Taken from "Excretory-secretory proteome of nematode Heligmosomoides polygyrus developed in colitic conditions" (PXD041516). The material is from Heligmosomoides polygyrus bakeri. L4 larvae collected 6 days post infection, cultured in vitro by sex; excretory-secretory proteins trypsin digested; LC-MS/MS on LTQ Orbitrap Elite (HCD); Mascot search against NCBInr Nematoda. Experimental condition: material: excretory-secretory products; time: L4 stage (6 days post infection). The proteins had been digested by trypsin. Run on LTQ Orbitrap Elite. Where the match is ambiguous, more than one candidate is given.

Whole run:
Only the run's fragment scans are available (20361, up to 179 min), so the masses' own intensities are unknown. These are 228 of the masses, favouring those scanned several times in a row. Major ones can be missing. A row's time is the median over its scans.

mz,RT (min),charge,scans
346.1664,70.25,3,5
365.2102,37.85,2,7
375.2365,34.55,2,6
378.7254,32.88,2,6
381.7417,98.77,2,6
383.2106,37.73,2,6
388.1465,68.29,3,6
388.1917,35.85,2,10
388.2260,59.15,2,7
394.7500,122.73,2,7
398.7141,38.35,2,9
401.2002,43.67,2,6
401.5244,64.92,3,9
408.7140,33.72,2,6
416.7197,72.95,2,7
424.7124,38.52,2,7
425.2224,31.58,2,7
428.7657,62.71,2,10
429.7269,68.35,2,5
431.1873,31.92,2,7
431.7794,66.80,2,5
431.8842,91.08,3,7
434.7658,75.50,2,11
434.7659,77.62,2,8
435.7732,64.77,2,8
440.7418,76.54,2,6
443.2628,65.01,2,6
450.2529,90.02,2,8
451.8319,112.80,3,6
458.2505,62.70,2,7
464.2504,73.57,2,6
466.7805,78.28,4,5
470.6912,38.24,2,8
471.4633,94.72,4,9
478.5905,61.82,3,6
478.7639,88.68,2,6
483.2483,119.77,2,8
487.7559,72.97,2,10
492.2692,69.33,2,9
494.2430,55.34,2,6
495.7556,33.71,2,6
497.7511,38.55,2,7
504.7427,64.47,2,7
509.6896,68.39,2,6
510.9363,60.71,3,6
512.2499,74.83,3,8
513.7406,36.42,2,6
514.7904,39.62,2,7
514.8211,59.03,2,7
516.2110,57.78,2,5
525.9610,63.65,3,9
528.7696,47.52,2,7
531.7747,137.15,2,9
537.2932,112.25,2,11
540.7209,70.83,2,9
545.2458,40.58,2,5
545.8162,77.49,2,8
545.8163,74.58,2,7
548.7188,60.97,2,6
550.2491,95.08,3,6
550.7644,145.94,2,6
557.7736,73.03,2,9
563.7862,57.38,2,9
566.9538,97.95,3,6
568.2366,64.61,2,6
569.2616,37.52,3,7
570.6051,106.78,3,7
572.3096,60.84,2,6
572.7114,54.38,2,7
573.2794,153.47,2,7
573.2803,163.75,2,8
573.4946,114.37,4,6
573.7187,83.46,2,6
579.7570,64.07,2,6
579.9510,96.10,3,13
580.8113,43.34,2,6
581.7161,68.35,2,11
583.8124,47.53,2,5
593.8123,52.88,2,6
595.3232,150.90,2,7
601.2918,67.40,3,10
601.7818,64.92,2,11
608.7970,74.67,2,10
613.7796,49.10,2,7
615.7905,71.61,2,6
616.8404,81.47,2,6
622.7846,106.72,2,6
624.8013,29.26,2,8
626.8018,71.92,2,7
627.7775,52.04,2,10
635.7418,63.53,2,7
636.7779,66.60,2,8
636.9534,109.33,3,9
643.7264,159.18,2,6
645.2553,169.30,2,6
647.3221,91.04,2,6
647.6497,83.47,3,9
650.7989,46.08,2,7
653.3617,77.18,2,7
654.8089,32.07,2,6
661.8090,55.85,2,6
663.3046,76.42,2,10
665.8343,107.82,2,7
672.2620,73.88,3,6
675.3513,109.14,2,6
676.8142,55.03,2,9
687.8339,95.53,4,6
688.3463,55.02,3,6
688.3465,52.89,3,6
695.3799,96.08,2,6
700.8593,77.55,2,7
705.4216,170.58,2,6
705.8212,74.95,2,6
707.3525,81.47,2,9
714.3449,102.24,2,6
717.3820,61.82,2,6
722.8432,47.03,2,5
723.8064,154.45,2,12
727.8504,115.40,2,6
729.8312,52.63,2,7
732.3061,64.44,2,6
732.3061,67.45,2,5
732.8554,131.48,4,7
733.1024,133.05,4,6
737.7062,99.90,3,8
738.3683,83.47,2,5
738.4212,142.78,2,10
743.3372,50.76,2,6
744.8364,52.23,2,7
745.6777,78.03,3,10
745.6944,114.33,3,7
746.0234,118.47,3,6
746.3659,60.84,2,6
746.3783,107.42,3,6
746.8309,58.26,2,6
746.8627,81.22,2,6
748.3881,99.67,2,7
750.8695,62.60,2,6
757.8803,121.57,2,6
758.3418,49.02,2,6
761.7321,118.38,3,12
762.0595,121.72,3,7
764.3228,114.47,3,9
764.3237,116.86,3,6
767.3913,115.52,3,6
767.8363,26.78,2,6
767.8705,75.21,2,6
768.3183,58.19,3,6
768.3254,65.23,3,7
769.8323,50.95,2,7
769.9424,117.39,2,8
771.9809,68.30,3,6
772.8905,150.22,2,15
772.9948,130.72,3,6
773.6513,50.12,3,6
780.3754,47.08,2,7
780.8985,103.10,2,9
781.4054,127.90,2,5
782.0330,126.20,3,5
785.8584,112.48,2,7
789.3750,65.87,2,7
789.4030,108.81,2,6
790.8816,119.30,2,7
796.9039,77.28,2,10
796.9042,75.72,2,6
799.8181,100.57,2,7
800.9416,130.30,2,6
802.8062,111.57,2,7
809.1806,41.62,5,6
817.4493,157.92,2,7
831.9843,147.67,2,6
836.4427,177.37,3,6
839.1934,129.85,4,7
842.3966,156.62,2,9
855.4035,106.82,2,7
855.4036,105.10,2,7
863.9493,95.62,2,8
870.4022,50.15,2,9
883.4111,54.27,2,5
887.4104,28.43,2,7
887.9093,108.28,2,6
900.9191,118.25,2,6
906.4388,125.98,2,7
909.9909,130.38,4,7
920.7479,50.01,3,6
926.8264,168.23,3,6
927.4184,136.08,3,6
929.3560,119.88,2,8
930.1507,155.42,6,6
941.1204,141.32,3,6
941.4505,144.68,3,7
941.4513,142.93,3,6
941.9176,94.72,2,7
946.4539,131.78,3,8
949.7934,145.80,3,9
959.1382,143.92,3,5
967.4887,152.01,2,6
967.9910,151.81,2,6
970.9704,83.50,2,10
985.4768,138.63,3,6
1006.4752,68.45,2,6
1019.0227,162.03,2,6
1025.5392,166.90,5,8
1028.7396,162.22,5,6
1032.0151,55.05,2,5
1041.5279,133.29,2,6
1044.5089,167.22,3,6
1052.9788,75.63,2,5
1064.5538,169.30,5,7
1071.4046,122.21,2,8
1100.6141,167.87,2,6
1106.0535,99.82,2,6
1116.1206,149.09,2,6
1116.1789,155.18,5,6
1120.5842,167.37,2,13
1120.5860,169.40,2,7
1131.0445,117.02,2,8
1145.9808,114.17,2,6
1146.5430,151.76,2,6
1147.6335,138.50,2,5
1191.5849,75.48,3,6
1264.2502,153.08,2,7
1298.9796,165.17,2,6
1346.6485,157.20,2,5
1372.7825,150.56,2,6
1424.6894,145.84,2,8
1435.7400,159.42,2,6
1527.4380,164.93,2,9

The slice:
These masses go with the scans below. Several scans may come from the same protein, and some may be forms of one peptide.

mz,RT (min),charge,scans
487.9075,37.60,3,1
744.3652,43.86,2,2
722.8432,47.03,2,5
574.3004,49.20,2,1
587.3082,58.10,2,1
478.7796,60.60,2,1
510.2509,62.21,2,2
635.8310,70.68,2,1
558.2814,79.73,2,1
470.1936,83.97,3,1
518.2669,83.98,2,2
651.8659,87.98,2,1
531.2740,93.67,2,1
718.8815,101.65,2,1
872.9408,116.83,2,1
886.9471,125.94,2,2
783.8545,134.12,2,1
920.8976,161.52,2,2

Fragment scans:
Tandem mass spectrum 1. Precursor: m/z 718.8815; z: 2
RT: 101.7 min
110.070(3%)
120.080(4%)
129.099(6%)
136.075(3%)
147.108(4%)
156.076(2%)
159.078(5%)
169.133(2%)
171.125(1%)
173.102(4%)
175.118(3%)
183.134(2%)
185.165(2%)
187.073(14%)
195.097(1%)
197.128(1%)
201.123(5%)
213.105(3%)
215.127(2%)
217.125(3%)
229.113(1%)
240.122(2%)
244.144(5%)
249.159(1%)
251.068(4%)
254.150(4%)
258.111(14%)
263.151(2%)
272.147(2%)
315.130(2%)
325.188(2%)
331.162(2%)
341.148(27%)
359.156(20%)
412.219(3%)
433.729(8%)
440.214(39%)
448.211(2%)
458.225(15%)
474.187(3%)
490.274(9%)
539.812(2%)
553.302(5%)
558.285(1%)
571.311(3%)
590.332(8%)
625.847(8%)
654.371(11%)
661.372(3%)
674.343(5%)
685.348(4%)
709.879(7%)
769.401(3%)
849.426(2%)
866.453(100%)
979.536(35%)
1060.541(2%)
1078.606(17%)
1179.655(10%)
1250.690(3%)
Assigned peaks:
* 120.080 = imm F
* 159.078 = a2
* 175.118 = y1
* 187.073 = b2
* 201.123 = internal-TV
* 258.111 = b3
* 331.162 = a4
* 341.148 = b4-H2O
* 359.156 = b4
* 433.729 = y7²⁺
* 440.214 = b5-H2O
* 458.225 = b5
* 490.274 = y8²⁺
* 539.812 = y9²⁺
* 553.302 = b6-H2O
* 571.311 = b6
* 590.332 = y10²⁺
* 625.847 = y11²⁺
* 654.371 = y5
* 661.372 = y12²⁺
* 709.879 = p-H2O²⁺
* 769.401 = y6
* 849.426 = y7-NH3
* 866.453 = y7
* 979.536 = y8
* 1078.606 = y9
* 1179.655 = y10
* 1250.690 = y11
Interpretation: DAATVIPDKFFGR
Match confidence: 99%
Protein: FABP domain-containing protein (HPBE_LOCUS7581, A0A183FKC6)

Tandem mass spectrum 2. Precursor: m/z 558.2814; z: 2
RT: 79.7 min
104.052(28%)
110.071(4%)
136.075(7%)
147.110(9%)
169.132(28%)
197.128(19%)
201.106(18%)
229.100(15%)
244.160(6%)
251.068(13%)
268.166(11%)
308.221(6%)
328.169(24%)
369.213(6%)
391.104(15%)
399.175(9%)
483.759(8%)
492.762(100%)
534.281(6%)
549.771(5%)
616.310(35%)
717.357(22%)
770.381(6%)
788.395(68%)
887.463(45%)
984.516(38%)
Assigned peaks:
* 104.052 = imm M
* 147.110 = y1
* 169.132 = internal-PV-CO
* 197.128 = internal-PV
* 201.106 = a2
* 229.100 = b2
* 268.166 = internal-PVA
* 328.169 = b3
* 369.213 = internal-PVAT
* 483.759 = y9-H2O²⁺
* 492.762 = y9²⁺
* 549.771 = p-NH3²⁺
* 616.310 = y5
* 717.357 = y6
* 770.381 = y7-H2O
* 788.395 = y7
* 887.463 = y8
* 984.516 = y9
Interpretation: MPVATPEGWK
Match confidence: 99%
Protein: Thioredoxin domain-containing protein (HPBE_LOCUS21695, A0A183GGR8)

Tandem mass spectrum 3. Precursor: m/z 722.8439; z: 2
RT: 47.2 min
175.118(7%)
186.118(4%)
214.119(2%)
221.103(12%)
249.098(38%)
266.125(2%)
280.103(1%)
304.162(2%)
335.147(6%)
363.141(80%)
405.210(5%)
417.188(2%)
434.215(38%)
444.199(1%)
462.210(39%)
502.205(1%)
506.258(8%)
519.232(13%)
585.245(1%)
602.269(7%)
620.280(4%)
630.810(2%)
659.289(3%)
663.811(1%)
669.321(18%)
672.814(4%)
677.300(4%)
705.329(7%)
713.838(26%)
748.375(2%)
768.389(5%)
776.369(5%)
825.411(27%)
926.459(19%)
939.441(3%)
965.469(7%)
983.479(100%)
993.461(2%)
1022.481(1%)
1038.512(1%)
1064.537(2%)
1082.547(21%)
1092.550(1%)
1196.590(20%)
Assigned peaks:
* 175.118 = y1
* 214.119 = internal-NV
* 221.103 = a2
* 249.098 = b2
* 304.162 = y2
* 335.147 = a3
* 363.141 = b3
* 405.210 = y3
* 434.215 = a4
* 444.199 = b4-H2O
* 462.210 = b4
* 502.205 = b5-NH3
* 506.258 = y4
* 519.232 = b5
* 602.269 = b6-H2O
* 620.280 = b6
* 659.289 = b7-H2O
* 669.321 = y5
* 677.300 = b7
* 713.838 = p-H2O²⁺
* 748.375 = a8
* 768.389 = y6
* 776.369 = b8
* 825.411 = y7
* 926.459 = y8
* 965.469 = y9-H2O
* 983.479 = y9
* 1064.537 = y10-H2O
* 1082.547 = y10
* 1196.590 = y11
Interpretation: [Gln->pyro-Glu]-QHNVGTGVYTTER
Match confidence: 99%
Protein: Lysozyme-1 (lys-1, G3C8W1)

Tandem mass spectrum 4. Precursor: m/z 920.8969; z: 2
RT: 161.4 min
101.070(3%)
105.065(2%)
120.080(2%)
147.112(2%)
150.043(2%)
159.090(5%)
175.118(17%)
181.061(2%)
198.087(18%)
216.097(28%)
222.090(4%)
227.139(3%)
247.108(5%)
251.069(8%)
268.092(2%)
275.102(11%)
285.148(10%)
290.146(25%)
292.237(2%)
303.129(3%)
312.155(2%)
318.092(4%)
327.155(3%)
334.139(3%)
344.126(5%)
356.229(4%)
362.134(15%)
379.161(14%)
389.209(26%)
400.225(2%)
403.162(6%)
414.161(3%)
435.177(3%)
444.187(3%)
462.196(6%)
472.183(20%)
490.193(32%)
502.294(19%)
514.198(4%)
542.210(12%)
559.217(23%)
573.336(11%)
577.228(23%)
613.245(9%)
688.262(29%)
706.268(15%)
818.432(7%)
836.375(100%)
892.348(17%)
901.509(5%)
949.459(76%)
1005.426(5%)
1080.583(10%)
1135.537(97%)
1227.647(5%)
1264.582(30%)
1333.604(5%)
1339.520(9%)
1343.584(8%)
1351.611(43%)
Assigned peaks:
* 101.070 = imm Q
* 159.090 = imm W
* 175.118 = y1
* 198.087 = internal-SQ-H2O
* 216.097 = internal-SQ
* 247.108 = a2
* 275.102 = b2
* 290.146 = y2
* 303.129 = internal-SQS
* 334.139 = a3
* 344.126 = b3-H2O
* 362.134 = b3
* 379.161 = internal-YSQ
* 403.162 = internal-SEW
* 462.196 = a4
* 472.183 = b4-H2O
* 490.193 = b4
* 502.294 = y4
* 559.217 = b5-H2O
* 573.336 = y5
* 577.228 = b5
* 688.262 = b6-H2O
* 706.268 = b6
* 836.375 = y7
* 892.348 = b7
* 949.459 = y8
* 1005.426 = b8
* 1135.537 = y9
* 1264.582 = y10
* 1333.604 = y11-H2O
* 1339.520 = b11
* 1351.611 = y11
Interpretation: [Gln->pyro-Glu]-QYSQSEWIC[Methylthio]NALVDR
Match confidence: 90%
Protein: Lysozyme-1 (lys-1, G3C8W1)

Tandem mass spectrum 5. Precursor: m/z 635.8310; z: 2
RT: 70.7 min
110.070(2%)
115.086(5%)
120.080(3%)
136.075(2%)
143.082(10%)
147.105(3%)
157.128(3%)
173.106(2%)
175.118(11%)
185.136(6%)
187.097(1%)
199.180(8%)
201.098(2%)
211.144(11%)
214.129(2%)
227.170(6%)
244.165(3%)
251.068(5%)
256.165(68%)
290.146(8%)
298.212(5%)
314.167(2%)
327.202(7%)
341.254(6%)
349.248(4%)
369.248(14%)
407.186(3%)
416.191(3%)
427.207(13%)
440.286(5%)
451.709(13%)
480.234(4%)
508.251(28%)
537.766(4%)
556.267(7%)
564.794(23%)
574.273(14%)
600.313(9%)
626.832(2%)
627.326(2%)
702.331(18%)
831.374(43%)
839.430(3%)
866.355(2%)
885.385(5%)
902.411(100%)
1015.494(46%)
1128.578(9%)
Assigned peaks:
* 110.070 = imm H
* 115.086 = a2
* 120.080 = imm F
* 143.082 = b2
* 175.118 = y1
* 256.165 = b3
* 290.146 = y2
* 298.212 = internal-ALL
* 341.254 = a4
* 369.248 = b4
* 407.186 = y6-H2O²⁺
* 416.191 = y6²⁺
* 427.207 = y3
* 440.286 = b5
* 451.709 = y7²⁺
* 508.251 = y8²⁺
* 556.267 = y4-H2O
* 564.794 = y9²⁺
* 574.273 = y4
* 600.313 = y10²⁺
* 702.331 = y5
* 831.374 = y6
* 885.385 = y7-NH3
* 902.411 = y7
* 1015.494 = y8
* 1128.578 = y9
Interpretation: AALLAEQFHDR
Match confidence: 99%
Protein: Thioredoxin domain-containing protein (HPBE_LOCUS21695, A0A183GGR8)

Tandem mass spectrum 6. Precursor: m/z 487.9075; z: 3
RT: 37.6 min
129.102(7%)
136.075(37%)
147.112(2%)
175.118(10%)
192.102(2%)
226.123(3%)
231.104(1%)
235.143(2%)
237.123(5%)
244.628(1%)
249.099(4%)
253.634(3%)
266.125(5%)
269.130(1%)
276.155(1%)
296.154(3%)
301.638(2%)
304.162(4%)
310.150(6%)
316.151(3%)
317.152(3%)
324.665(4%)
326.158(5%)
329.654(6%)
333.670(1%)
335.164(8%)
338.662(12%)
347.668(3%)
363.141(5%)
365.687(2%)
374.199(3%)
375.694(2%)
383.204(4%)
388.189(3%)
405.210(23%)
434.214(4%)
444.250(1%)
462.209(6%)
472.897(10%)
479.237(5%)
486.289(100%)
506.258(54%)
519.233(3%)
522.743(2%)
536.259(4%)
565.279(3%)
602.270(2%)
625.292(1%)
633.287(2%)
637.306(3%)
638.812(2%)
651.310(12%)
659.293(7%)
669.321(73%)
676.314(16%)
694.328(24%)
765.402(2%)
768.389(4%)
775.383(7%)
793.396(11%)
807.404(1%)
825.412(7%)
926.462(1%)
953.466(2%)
Compared with scan 3, this peptide measures about 17.03 Da heavier. Recurring here: that scan's y1, y2, y3, y4, y5, y6, y7 and y8. Shifted by that mass: scan 3's b2 to 266.125, b4 to 479.237, b5 to 536.259, b6 to 637.306, b7 to 694.328.
Assigned peaks:
* 136.075 = imm Y
* 175.118 = y1
* 244.628 = y4-H2O²⁺
* 249.099 = b2-NH3
* 253.634 = y4²⁺
* 266.125 = b2
* 304.162 = y2
* 310.150 = b6-H2O²⁺
* 326.158 = y5-H2O²⁺
* 335.164 = y5²⁺
* 338.662 = b7-H2O²⁺
* 347.668 = b7²⁺
* 363.141 = b3-NH3
* 375.694 = y6-H2O²⁺
* 405.210 = y3
* 462.209 = b4-NH3
* 479.237 = b4
* 506.258 = y4
* 519.233 = b5-NH3
* 536.259 = b5
* 637.306 = b6
* 651.310 = y5-H2O
* 669.321 = y5
* 676.314 = b7-H2O
* 694.328 = b7
* 765.402 = a8
* 768.389 = y6
* 775.383 = b8-H2O
* 793.396 = b8
* 807.404 = y7-H2O
* 825.412 = y7
* 926.462 = y8
Interpretation: QHNVGTGVYTTER
Match confidence: 99%
Protein: Lysozyme-1 (lys-1, G3C8W1)

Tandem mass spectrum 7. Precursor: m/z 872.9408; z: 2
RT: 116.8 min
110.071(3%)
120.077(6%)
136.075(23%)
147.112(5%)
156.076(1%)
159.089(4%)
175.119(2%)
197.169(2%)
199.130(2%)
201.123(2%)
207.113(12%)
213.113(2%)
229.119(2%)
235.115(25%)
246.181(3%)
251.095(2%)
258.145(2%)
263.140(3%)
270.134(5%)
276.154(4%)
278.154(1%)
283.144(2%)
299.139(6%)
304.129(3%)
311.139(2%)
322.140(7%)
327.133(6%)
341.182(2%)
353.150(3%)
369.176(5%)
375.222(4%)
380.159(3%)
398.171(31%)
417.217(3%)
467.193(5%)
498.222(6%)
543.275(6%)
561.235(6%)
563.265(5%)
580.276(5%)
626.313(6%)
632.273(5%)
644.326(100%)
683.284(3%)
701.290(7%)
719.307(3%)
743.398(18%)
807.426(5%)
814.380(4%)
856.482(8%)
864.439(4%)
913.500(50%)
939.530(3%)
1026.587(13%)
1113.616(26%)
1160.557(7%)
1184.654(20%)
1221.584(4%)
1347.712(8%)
Assigned peaks:
* 136.075 = imm Y
* 147.112 = y1
* 201.123 = internal-SI
* 207.113 = a2
* 229.119 = internal-VE
* 258.145 = y2-H2O
* 276.154 = y2
* 283.144 = internal-FY-CO
* 299.139 = internal-YY-CO
* 304.129 = internal-YAS-H2O
* 311.139 = internal-FY
* 322.140 = internal-YAS
* 327.133 = internal-YY
* 369.176 = internal-VPGD
* 375.222 = y3
* 380.159 = b3-H2O
* 398.171 = b3
* 498.222 = internal-PGDVE
* 561.235 = b4
* 626.313 = y6-H2O
* 632.273 = b5
* 644.326 = y6
* 701.290 = b6-H2O
* 719.307 = b6
* 743.398 = y7
* 814.380 = b7-H2O
* 856.482 = y8
* 864.439 = p-NH3²⁺
* 913.500 = y9
* 1026.587 = y10
* 1113.616 = y11
* 1184.654 = y12
* 1347.712 = y13
Interpretation: SFYYASIGLVPGDVEK
Match confidence: 99%
Protein: glutathione transferase (HPBE_LOCUS13401, A0A183FXU2)

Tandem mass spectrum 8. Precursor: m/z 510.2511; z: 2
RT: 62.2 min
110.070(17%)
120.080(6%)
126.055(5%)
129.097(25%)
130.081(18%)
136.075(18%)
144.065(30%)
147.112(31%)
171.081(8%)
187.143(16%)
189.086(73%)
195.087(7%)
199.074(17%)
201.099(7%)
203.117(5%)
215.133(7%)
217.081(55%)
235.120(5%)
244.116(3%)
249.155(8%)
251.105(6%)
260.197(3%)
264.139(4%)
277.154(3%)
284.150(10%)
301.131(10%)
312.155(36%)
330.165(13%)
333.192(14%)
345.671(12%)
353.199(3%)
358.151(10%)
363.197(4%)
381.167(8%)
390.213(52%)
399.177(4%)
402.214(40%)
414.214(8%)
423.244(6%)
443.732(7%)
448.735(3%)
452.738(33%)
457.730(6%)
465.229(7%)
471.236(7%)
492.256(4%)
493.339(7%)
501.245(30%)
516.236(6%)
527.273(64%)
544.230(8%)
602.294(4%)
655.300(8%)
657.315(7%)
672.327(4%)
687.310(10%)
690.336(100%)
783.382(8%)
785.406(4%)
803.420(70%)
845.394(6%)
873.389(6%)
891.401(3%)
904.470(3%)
Assigned peaks:
* 110.070 = imm H
* 136.075 = imm Y
* 147.112 = y1
* 189.086 = a2
* 195.087 = internal-HG
* 199.074 = b2-H2O
* 217.081 = b2
* 264.139 = y4²⁺
* 277.154 = internal-LY
* 301.131 = internal-YH
* 312.155 = b3-H2O
* 330.165 = b3
* 333.192 = y2
* 345.671 = y5²⁺
* 358.151 = internal-YHG
* 381.167 = internal-HGW
* 390.213 = y3
* 402.214 = y6²⁺
* 414.214 = internal-LYH
* 443.732 = y7-H2O²⁺
* 452.738 = y7²⁺
* 471.236 = internal-LYHG
* 501.245 = p-H2O²⁺
* 527.273 = y4
* 544.230 = internal-YHGW
* 687.310 = b6
* 690.336 = y5
* 803.420 = y6
* 845.394 = a7
* 873.389 = b7
* 904.470 = y7
Interpretation: DTLYHGWK
Match confidence: 99%
Protein: FABP domain-containing protein (HPBE_LOCUS7581, A0A183FKC6)

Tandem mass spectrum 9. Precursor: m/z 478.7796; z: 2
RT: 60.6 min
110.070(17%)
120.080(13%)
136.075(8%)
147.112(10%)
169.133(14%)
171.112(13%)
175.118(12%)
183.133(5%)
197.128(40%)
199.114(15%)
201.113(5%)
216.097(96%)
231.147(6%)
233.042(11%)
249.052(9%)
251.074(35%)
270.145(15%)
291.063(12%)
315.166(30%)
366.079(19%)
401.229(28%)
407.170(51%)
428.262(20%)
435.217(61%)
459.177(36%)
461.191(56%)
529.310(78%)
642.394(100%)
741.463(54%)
Assigned peaks:
* 175.118 = y1
* 216.097 = b2
* 315.166 = b3
* 428.262 = y4
* 529.310 = y5
* 642.394 = y6
* 741.463 = y7
Interpretation: TNVLTVGPR
Match confidence: 90%
Protein: Catalase (HPBE_LOCUS21153, A0A3P8CQM1)

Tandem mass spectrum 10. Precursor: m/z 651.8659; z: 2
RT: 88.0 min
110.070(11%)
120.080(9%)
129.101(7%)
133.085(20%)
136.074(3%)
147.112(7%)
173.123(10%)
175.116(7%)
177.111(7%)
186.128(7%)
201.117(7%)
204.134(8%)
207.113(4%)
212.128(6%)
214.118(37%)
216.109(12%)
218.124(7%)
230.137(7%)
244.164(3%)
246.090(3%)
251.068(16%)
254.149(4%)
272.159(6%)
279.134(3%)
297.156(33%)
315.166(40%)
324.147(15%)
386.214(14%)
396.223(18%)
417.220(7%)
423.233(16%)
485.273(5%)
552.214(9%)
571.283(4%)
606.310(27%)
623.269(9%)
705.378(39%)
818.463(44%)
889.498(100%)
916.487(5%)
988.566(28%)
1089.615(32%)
Assigned peaks:
* 129.101 = y1-H2O
* 147.112 = y1
* 204.134 = y2
* 214.118 = b2
* 254.149 = internal-TVA-H2O
* 272.159 = internal-TVA
* 297.156 = b3-H2O
* 315.166 = b3
* 396.223 = b4-H2O
* 485.273 = b5
* 606.310 = y6
* 705.378 = y7
* 818.463 = y8
* 889.498 = y9
* 988.566 = y10
* 1089.615 = y11
Interpretation: VNTVAIVSDSIGK
Match confidence: 99%
Protein: MOSC domain-containing protein (HPBE_LOCUS6656, A0A183FIE2)

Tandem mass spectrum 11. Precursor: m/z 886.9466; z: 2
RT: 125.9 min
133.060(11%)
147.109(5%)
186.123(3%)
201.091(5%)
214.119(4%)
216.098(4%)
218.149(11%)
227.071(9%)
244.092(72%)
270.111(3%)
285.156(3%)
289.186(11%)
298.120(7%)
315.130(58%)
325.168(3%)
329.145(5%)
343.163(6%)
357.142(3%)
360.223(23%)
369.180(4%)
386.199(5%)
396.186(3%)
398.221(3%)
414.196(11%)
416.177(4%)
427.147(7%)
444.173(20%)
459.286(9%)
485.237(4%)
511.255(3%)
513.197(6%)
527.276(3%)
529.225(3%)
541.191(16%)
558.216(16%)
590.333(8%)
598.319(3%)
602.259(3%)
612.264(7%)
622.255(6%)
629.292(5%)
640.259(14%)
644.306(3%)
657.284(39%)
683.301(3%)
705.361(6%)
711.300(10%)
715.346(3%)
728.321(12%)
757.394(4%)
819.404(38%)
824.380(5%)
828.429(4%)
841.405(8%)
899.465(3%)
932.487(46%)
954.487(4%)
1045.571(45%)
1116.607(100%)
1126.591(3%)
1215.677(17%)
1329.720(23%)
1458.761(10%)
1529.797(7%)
Assigned peaks:
* 186.123 = internal-NV-CO
* 214.119 = internal-NV
* 216.098 = a2
* 218.149 = y2
* 244.092 = b2
* 285.156 = internal-NVA
* 289.186 = y3
* 315.130 = b3
* 329.145 = internal-QAE
* 343.163 = internal-ENV
* 360.223 = y4
* 414.196 = internal-AENV
* 416.177 = a4
* 427.147 = b4-NH3
* 444.173 = b4
* 541.191 = b5-NH3
* 558.216 = b5
* 590.333 = y6
* 629.292 = a6
* 640.259 = b6-NH3
* 657.284 = b6
* 705.361 = y7
* 711.300 = b7-NH3
* 728.321 = b7
* 819.404 = y8
* 824.380 = b8-NH3
* 841.405 = b8
* 932.487 = y9
* 954.487 = b9
* 1045.571 = y10
* 1116.607 = y11
* 1215.677 = y12
* 1329.720 = y13
* 1458.761 = y14
* 1529.797 = y15
Interpretation: DQAENVALINDMVAAAK
Match confidence: 99%
Protein: Lysozyme-1 (lys-1, G3C8W1)

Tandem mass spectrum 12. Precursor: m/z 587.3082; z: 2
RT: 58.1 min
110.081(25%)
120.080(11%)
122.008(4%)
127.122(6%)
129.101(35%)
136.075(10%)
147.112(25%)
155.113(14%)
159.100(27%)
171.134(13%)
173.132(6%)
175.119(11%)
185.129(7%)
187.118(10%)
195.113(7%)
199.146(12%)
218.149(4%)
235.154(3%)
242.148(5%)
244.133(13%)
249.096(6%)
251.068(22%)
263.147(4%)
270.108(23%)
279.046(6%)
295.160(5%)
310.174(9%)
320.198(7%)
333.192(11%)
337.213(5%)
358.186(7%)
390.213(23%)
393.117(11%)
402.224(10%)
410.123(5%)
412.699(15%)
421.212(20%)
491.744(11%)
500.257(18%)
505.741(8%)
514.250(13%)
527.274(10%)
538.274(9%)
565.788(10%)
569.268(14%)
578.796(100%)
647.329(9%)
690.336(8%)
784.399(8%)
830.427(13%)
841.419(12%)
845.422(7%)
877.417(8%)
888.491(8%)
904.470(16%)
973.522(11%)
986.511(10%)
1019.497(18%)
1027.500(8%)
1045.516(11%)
Relative to scan 8, the neutral mass is about 154.11 Da heavier. The peaks in common include scan 8's y1, y2, y3, y4, y5 and y7. Moved by the same mass: that scan's b6 to 841.419 (b7 here), b7 to 1027.500 (b8 here).
Assigned peaks:
* 127.122 = a1
* 129.101 = y1-H2O
* 136.075 = imm Y
* 147.112 = y1
* 242.148 = a2
* 333.192 = y2
* 390.213 = y3
* 412.699 = b7-NH3²⁺
* 421.212 = b7²⁺
* 505.741 = b8-NH3²⁺
* 514.250 = b8²⁺
* 527.274 = y4
* 578.796 = p-NH3²⁺
* 690.336 = y5
* 784.399 = b6
* 841.419 = b7
* 904.470 = y7
* 1019.497 = y8
* 1027.500 = b8
Interpretation: [Delta:H(2)C(2)]-KDTLYHGWK
Match confidence: 85%
Protein: FABP domain-containing protein (HPBE_LOCUS7581, A0A183FKC6)

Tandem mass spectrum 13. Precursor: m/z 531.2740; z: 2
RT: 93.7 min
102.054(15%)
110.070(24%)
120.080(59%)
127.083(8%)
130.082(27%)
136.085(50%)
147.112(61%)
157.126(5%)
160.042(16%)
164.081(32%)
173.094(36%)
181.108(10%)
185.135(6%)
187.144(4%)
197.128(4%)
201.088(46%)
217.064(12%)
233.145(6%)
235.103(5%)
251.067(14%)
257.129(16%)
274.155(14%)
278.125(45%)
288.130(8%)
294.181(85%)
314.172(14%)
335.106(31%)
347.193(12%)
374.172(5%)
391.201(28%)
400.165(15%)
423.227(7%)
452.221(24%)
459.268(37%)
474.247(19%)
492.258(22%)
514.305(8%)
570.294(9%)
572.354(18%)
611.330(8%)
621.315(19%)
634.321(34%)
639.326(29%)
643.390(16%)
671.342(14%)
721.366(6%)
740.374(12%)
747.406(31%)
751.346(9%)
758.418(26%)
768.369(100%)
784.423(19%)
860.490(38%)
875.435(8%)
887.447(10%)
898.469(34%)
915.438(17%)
Assigned peaks:
* 102.054 = imm E
* 110.070 = imm H
* 120.080 = imm F
* 136.085 = a1
* 147.112 = y1
* 164.081 = b1
* 278.125 = b2
* 294.181 = y2
* 423.227 = y3
* 474.247 = b4-H2O
* 492.258 = b4
* 570.294 = y4
* 611.330 = a5
* 621.315 = b5-H2O
* 639.326 = b5
* 671.342 = y5
* 740.374 = a6
* 751.346 = b6-NH3
* 768.369 = b6
* 784.423 = y6
* 887.447 = a7
* 898.469 = y7
* 915.438 = b7
Interpretation: [Delta:H(2)C(2)]-HNITFEFK
Match confidence: 90%
Protein: FABP domain-containing protein (HPBE_LOCUS7581, A0A183FKC6)

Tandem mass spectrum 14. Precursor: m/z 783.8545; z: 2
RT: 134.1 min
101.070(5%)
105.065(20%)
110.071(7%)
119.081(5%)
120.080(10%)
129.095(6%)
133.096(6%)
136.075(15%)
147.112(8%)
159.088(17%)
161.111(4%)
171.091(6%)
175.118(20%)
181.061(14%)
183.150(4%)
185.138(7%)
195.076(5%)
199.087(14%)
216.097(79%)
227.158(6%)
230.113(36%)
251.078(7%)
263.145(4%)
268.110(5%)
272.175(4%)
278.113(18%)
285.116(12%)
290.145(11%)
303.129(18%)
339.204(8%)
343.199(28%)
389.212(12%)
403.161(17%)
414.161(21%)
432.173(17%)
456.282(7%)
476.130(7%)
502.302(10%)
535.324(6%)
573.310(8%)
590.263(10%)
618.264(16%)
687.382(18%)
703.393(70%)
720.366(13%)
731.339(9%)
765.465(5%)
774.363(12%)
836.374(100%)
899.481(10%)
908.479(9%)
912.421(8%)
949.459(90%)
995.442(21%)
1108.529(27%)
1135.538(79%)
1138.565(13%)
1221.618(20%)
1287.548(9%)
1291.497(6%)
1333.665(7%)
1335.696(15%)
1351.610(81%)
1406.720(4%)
Relative to scan 4, this peptide measures about 274.08 Da lighter. Recurring here: that scan's y1, y2, y4, y7, y8, y9 and y11. Shifted by that mass: that scan's b6 to 432.173 (b4 here), b8 to 731.339 (b6 here).
Assigned peaks:
* 101.070 = imm Q
* 175.118 = y1
* 216.097 = b2
* 285.116 = b3-H2O
* 290.145 = y2
* 303.129 = b3
* 389.212 = y3
* 403.161 = internal-SEW
* 414.161 = b4-H2O
* 432.173 = b4
* 502.302 = y4
* 687.382 = y6
* 731.339 = b6
* 836.374 = y7
* 949.459 = y8
* 1135.538 = y9
* 1351.610 = y11
Interpretation: SQSEWIC[Methylthio]NALVDR
Match confidence: 99%
Protein: Lysozyme-1 (lys-1, G3C8W1)

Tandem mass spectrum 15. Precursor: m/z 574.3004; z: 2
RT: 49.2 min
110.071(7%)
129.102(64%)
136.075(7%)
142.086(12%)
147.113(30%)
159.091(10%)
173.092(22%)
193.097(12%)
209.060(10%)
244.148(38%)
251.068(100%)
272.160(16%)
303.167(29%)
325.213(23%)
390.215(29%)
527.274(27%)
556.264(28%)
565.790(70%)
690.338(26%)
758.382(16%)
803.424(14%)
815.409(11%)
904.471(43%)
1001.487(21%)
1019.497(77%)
Compared with scan 12, the neutral mass is about 26.02 Da lighter. Shared peaks include that scan's y1, y3, y4, y5, y7 and y8. Shifted by that mass: that scan's b6 to 758.382, b7 to 815.409, b8 to 1001.487.
Assigned peaks:
* 110.071 = imm H
* 129.102 = y1-H2O
* 136.075 = imm Y
* 147.113 = y1
* 159.091 = imm W
* 390.215 = y3
* 527.274 = y4
* 565.790 = p-NH3²⁺
* 690.338 = y5
* 758.382 = b6
* 803.424 = y6
* 815.409 = b7
* 904.471 = y7
* 1001.487 = b8
* 1019.497 = y8
Interpretation: KDTLYHGWK
Match confidence: 99%
Protein: FABP domain-containing protein (HPBE_LOCUS7581, A0A183FKC6)

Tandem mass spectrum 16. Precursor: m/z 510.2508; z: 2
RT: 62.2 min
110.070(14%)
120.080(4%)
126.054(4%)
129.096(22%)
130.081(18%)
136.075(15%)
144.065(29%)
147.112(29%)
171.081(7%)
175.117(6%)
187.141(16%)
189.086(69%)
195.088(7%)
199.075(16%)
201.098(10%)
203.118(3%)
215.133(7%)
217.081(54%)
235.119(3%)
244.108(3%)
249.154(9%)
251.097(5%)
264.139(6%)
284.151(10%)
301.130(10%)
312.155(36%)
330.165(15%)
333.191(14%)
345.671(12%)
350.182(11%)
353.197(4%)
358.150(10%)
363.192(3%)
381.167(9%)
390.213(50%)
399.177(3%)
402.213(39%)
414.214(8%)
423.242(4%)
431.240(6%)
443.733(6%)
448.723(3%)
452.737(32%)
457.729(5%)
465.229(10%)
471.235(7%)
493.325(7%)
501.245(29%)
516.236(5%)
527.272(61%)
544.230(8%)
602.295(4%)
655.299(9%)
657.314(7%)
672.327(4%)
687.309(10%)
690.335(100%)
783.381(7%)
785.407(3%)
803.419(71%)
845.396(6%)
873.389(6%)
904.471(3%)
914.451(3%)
The same precursor as scan 8 and at about the same time. Recurring here: scan 8's y4, y4²⁺, y5, y5²⁺, y6, y6²⁺, y7 and y7²⁺.
Assigned peaks:
* 110.070 = imm H
* 136.075 = imm Y
* 147.112 = y1
* 189.086 = a2
* 195.088 = internal-HG
* 217.081 = b2
* 244.108 = internal-GW
* 264.139 = y4²⁺
* 301.130 = internal-YH
* 312.155 = b3-H2O
* 330.165 = b3
* 333.191 = y2
* 345.671 = y5²⁺
* 358.150 = internal-YHG
* 381.167 = internal-HGW
* 390.213 = y3
* 402.213 = y6²⁺
* 414.214 = internal-LYH
* 443.733 = y7-H2O²⁺
* 452.737 = y7²⁺
* 471.235 = internal-LYHG
* 501.245 = p-H2O²⁺
* 527.272 = y4
* 544.230 = internal-YHGW
* 687.309 = b6
* 690.335 = y5
* 803.419 = y6
* 845.396 = a7
* 873.389 = b7
* 904.471 = y7
Interpretation: DTLYHGWK
Match confidence: 99%
Protein: FABP domain-containing protein (HPBE_LOCUS7581, A0A183FKC6)

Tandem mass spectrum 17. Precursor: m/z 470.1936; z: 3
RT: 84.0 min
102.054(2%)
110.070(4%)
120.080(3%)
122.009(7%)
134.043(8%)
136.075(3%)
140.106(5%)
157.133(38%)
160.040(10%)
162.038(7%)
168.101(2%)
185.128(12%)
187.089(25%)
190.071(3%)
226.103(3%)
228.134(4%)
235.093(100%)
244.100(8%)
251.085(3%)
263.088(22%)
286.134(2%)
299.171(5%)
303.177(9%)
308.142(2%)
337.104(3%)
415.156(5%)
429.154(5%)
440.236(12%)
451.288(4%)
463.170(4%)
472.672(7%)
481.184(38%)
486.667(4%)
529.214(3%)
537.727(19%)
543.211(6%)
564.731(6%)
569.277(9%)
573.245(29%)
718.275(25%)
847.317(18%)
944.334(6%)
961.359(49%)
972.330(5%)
Assigned peaks:
* 102.054 = imm E
* 110.070 = imm H
* 122.009 = a1
* 157.133 = internal-LA-CO
* 185.128 = internal-LA
* 228.134 = internal-IN
* 235.093 = a2
* 263.088 = b2
* 299.171 = internal-AIN
* 303.177 = y2
* 415.156 = y6-H2O²⁺
* 440.236 = y3
* 472.672 = y7-NH3²⁺
* 481.184 = y7²⁺
* 529.214 = y8-NH3²⁺
* 537.727 = y8²⁺
* 564.731 = y9-NH3²⁺
* 569.277 = y4
* 573.245 = y9²⁺
* 718.275 = y5
* 847.317 = y6
* 944.334 = y7-NH3
* 961.359 = y7
Interpretation: C[Methylthio]LAINEC[Methylthio]EHQR selected as M+1
Match confidence: 99%
Protein: Calcium binding EGF domain protein (HPBE_LOCUS5307, A0A183FFJ6)

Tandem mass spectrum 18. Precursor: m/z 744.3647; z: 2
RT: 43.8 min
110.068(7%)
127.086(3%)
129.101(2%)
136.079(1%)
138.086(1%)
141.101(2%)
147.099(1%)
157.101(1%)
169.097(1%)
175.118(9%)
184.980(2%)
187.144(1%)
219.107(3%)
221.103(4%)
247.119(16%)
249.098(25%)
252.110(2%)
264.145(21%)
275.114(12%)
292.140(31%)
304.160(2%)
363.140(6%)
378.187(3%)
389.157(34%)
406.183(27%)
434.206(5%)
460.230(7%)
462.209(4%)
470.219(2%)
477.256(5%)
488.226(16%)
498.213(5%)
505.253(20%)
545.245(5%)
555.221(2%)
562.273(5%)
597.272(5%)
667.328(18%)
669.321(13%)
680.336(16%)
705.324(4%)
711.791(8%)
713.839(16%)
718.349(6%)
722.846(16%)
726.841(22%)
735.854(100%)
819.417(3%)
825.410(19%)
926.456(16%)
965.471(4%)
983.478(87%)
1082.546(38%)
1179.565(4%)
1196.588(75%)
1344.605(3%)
Against scan 6, this peptide measures about 26.01 Da heavier. Recurring here: scan 6's y1, y2, y5, y7 and y8. Shifted by that mass: scan 6's b2 to 292.140, b4 to 505.253, b5 to 562.273, b8 to 819.417.
Assigned peaks:
* 127.086 = a1
* 175.118 = y1
* 252.110 = internal-HN
* 264.145 = a2
* 275.114 = b2-NH3
* 292.140 = b2
* 304.160 = y2
* 378.187 = a3
* 389.157 = b3-NH3
* 406.183 = b3
* 477.256 = a4
* 488.226 = b4-NH3
* 505.253 = b4
* 545.245 = b5-NH3
* 562.273 = b5
* 667.328 = y12²⁺
* 669.321 = y5
* 735.854 = p-NH3²⁺
* 819.417 = b8
* 825.410 = y7
* 926.456 = y8
* 965.471 = y9-H2O
* 983.478 = y9
* 1082.546 = y10
* 1179.565 = y11-NH3
* 1196.588 = y11
Interpretation: [Delta:H(2)C(2)]-QHNVGTGVYTTER
Match confidence: 85%
Protein: Lysozyme-1 (lys-1, G3C8W1)

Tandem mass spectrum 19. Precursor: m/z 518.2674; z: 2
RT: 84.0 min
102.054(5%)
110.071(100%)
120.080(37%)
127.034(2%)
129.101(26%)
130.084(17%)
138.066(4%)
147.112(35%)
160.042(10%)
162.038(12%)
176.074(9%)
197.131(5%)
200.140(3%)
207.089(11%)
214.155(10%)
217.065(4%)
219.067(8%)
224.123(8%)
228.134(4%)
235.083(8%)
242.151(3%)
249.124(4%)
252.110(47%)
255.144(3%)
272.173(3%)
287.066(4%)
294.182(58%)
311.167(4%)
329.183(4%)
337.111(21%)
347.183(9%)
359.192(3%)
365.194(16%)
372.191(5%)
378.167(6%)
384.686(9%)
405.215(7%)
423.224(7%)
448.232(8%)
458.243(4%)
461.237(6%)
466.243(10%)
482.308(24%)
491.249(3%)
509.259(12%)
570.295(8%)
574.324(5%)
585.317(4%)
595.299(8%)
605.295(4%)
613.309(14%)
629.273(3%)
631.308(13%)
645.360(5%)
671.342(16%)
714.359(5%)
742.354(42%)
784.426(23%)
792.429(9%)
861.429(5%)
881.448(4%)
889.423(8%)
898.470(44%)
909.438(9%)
Against scan 13, this peptide measures about 26.01 Da lighter. Recurring here: scan 13's y1, y2, y3, y4, y5, y6 and y7. Shifted by that mass: scan 13's b2 to 252.110, b4 to 466.243, b5 to 613.309, b6 to 742.354, b7 to 889.423.
Assigned peaks:
* 102.054 = imm E
* 110.071 = imm H
* 120.080 = imm F
* 129.101 = y1-H2O
* 147.112 = y1
* 200.140 = internal-NI-CO
* 228.134 = internal-NI
* 235.083 = b2-NH3
* 249.124 = internal-TF
* 252.110 = b2
* 294.182 = y2
* 329.183 = internal-NIT
* 347.183 = b3-H2O
* 365.194 = b3
* 378.167 = internal-TFE
* 405.215 = y3-H2O
* 423.224 = y3
* 448.232 = b4-H2O
* 466.243 = b4
* 491.249 = internal-ITFE
* 509.259 = p-H2O²⁺
* 570.295 = y4
* 585.317 = a5
* 595.299 = b5-H2O
* 613.309 = b5
* 671.342 = y5
* 714.359 = a6
* 742.354 = b6
* 784.426 = y6
* 861.429 = a7
* 881.448 = y7-NH3
* 889.423 = b7
* 898.470 = y7
Interpretation: HNITFEFK
Match confidence: 99%
Protein: FABP domain-containing protein (HPBE_LOCUS7581, A0A183FKC6)

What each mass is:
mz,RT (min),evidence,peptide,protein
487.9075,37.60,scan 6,QHNVGTGVYTTER,lys-1
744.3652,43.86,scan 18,[Delta:H(2)C(2)]-QHNVGTGVYTTER,lys-1
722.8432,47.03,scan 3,[Gln->pyro-Glu]-QHNVGTGVYTTER,lys-1
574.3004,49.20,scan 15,KDTLYHGWK,FABP domain-containing protein (A0A183FKC6)
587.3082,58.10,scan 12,[Delta:H(2)C(2)]-KDTLYHGWK,FABP domain-containing protein (A0A183FKC6)
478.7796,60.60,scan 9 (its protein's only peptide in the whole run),TNVLTVGPR,Catalase (A0A3P8CQM1) (rests on one peptide)
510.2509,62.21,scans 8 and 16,DTLYHGWK,FABP domain-containing protein (A0A183FKC6)
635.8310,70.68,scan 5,AALLAEQFHDR,Thioredoxin domain-containing protein (A0A183GGR8)
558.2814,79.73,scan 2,MPVATPEGWK,Thioredoxin domain-containing protein (A0A183GGR8)
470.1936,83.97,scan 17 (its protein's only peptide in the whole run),C[Methylthio]LAINEC[Methylthio]EHQR selected as M+1,Calcium binding EGF domain protein (A0A183FFJ6) (rests on one peptide)
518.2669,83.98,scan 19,HNITFEFK,FABP domain-containing protein (A0A183FKC6)
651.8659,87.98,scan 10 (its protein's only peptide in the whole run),VNTVAIVSDSIGK,MOSC domain-containing protein (A0A183FIE2) (rests on one peptide)
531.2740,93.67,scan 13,[Delta:H(2)C(2)]-HNITFEFK,FABP domain-containing protein (A0A183FKC6)
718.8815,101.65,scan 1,DAATVIPDKFFGR,FABP domain-containing protein (A0A183FKC6)
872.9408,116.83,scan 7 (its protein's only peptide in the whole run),SFYYASIGLVPGDVEK,glutathione transferase (A0A183FXU2) (rests on one peptide)
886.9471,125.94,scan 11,DQAENVALINDMVAAAK,lys-1
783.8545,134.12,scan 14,SQSEWIC[Methylthio]NALVDR,lys-1
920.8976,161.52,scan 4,[Gln->pyro-Glu]-QYSQSEWIC[Methylthio]NALVDR,lys-1

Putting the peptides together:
- Scans 1, 8, 12, 13, 15, 16 and 19: 4 peptides of FABP domain-containing protein (HPBE_LOCUS7581, A0A183FKC6). These scans cover residues 24-36, 88-96 and 111-118 of its 176 residues.
- Scans 2 and 5: 2 peptides of Thioredoxin domain-containing protein (HPBE_LOCUS21695, A0A183GGR8). These scans cover residues 51-61 and 230-239 of its 282 residues.
- Scans 3, 4, 6, 11, 14 and 18: 4 peptides of Lysozyme-1 (lys-1, G3C8W1). These scans cover residues 132-161 and 209-223 of its 233 residues.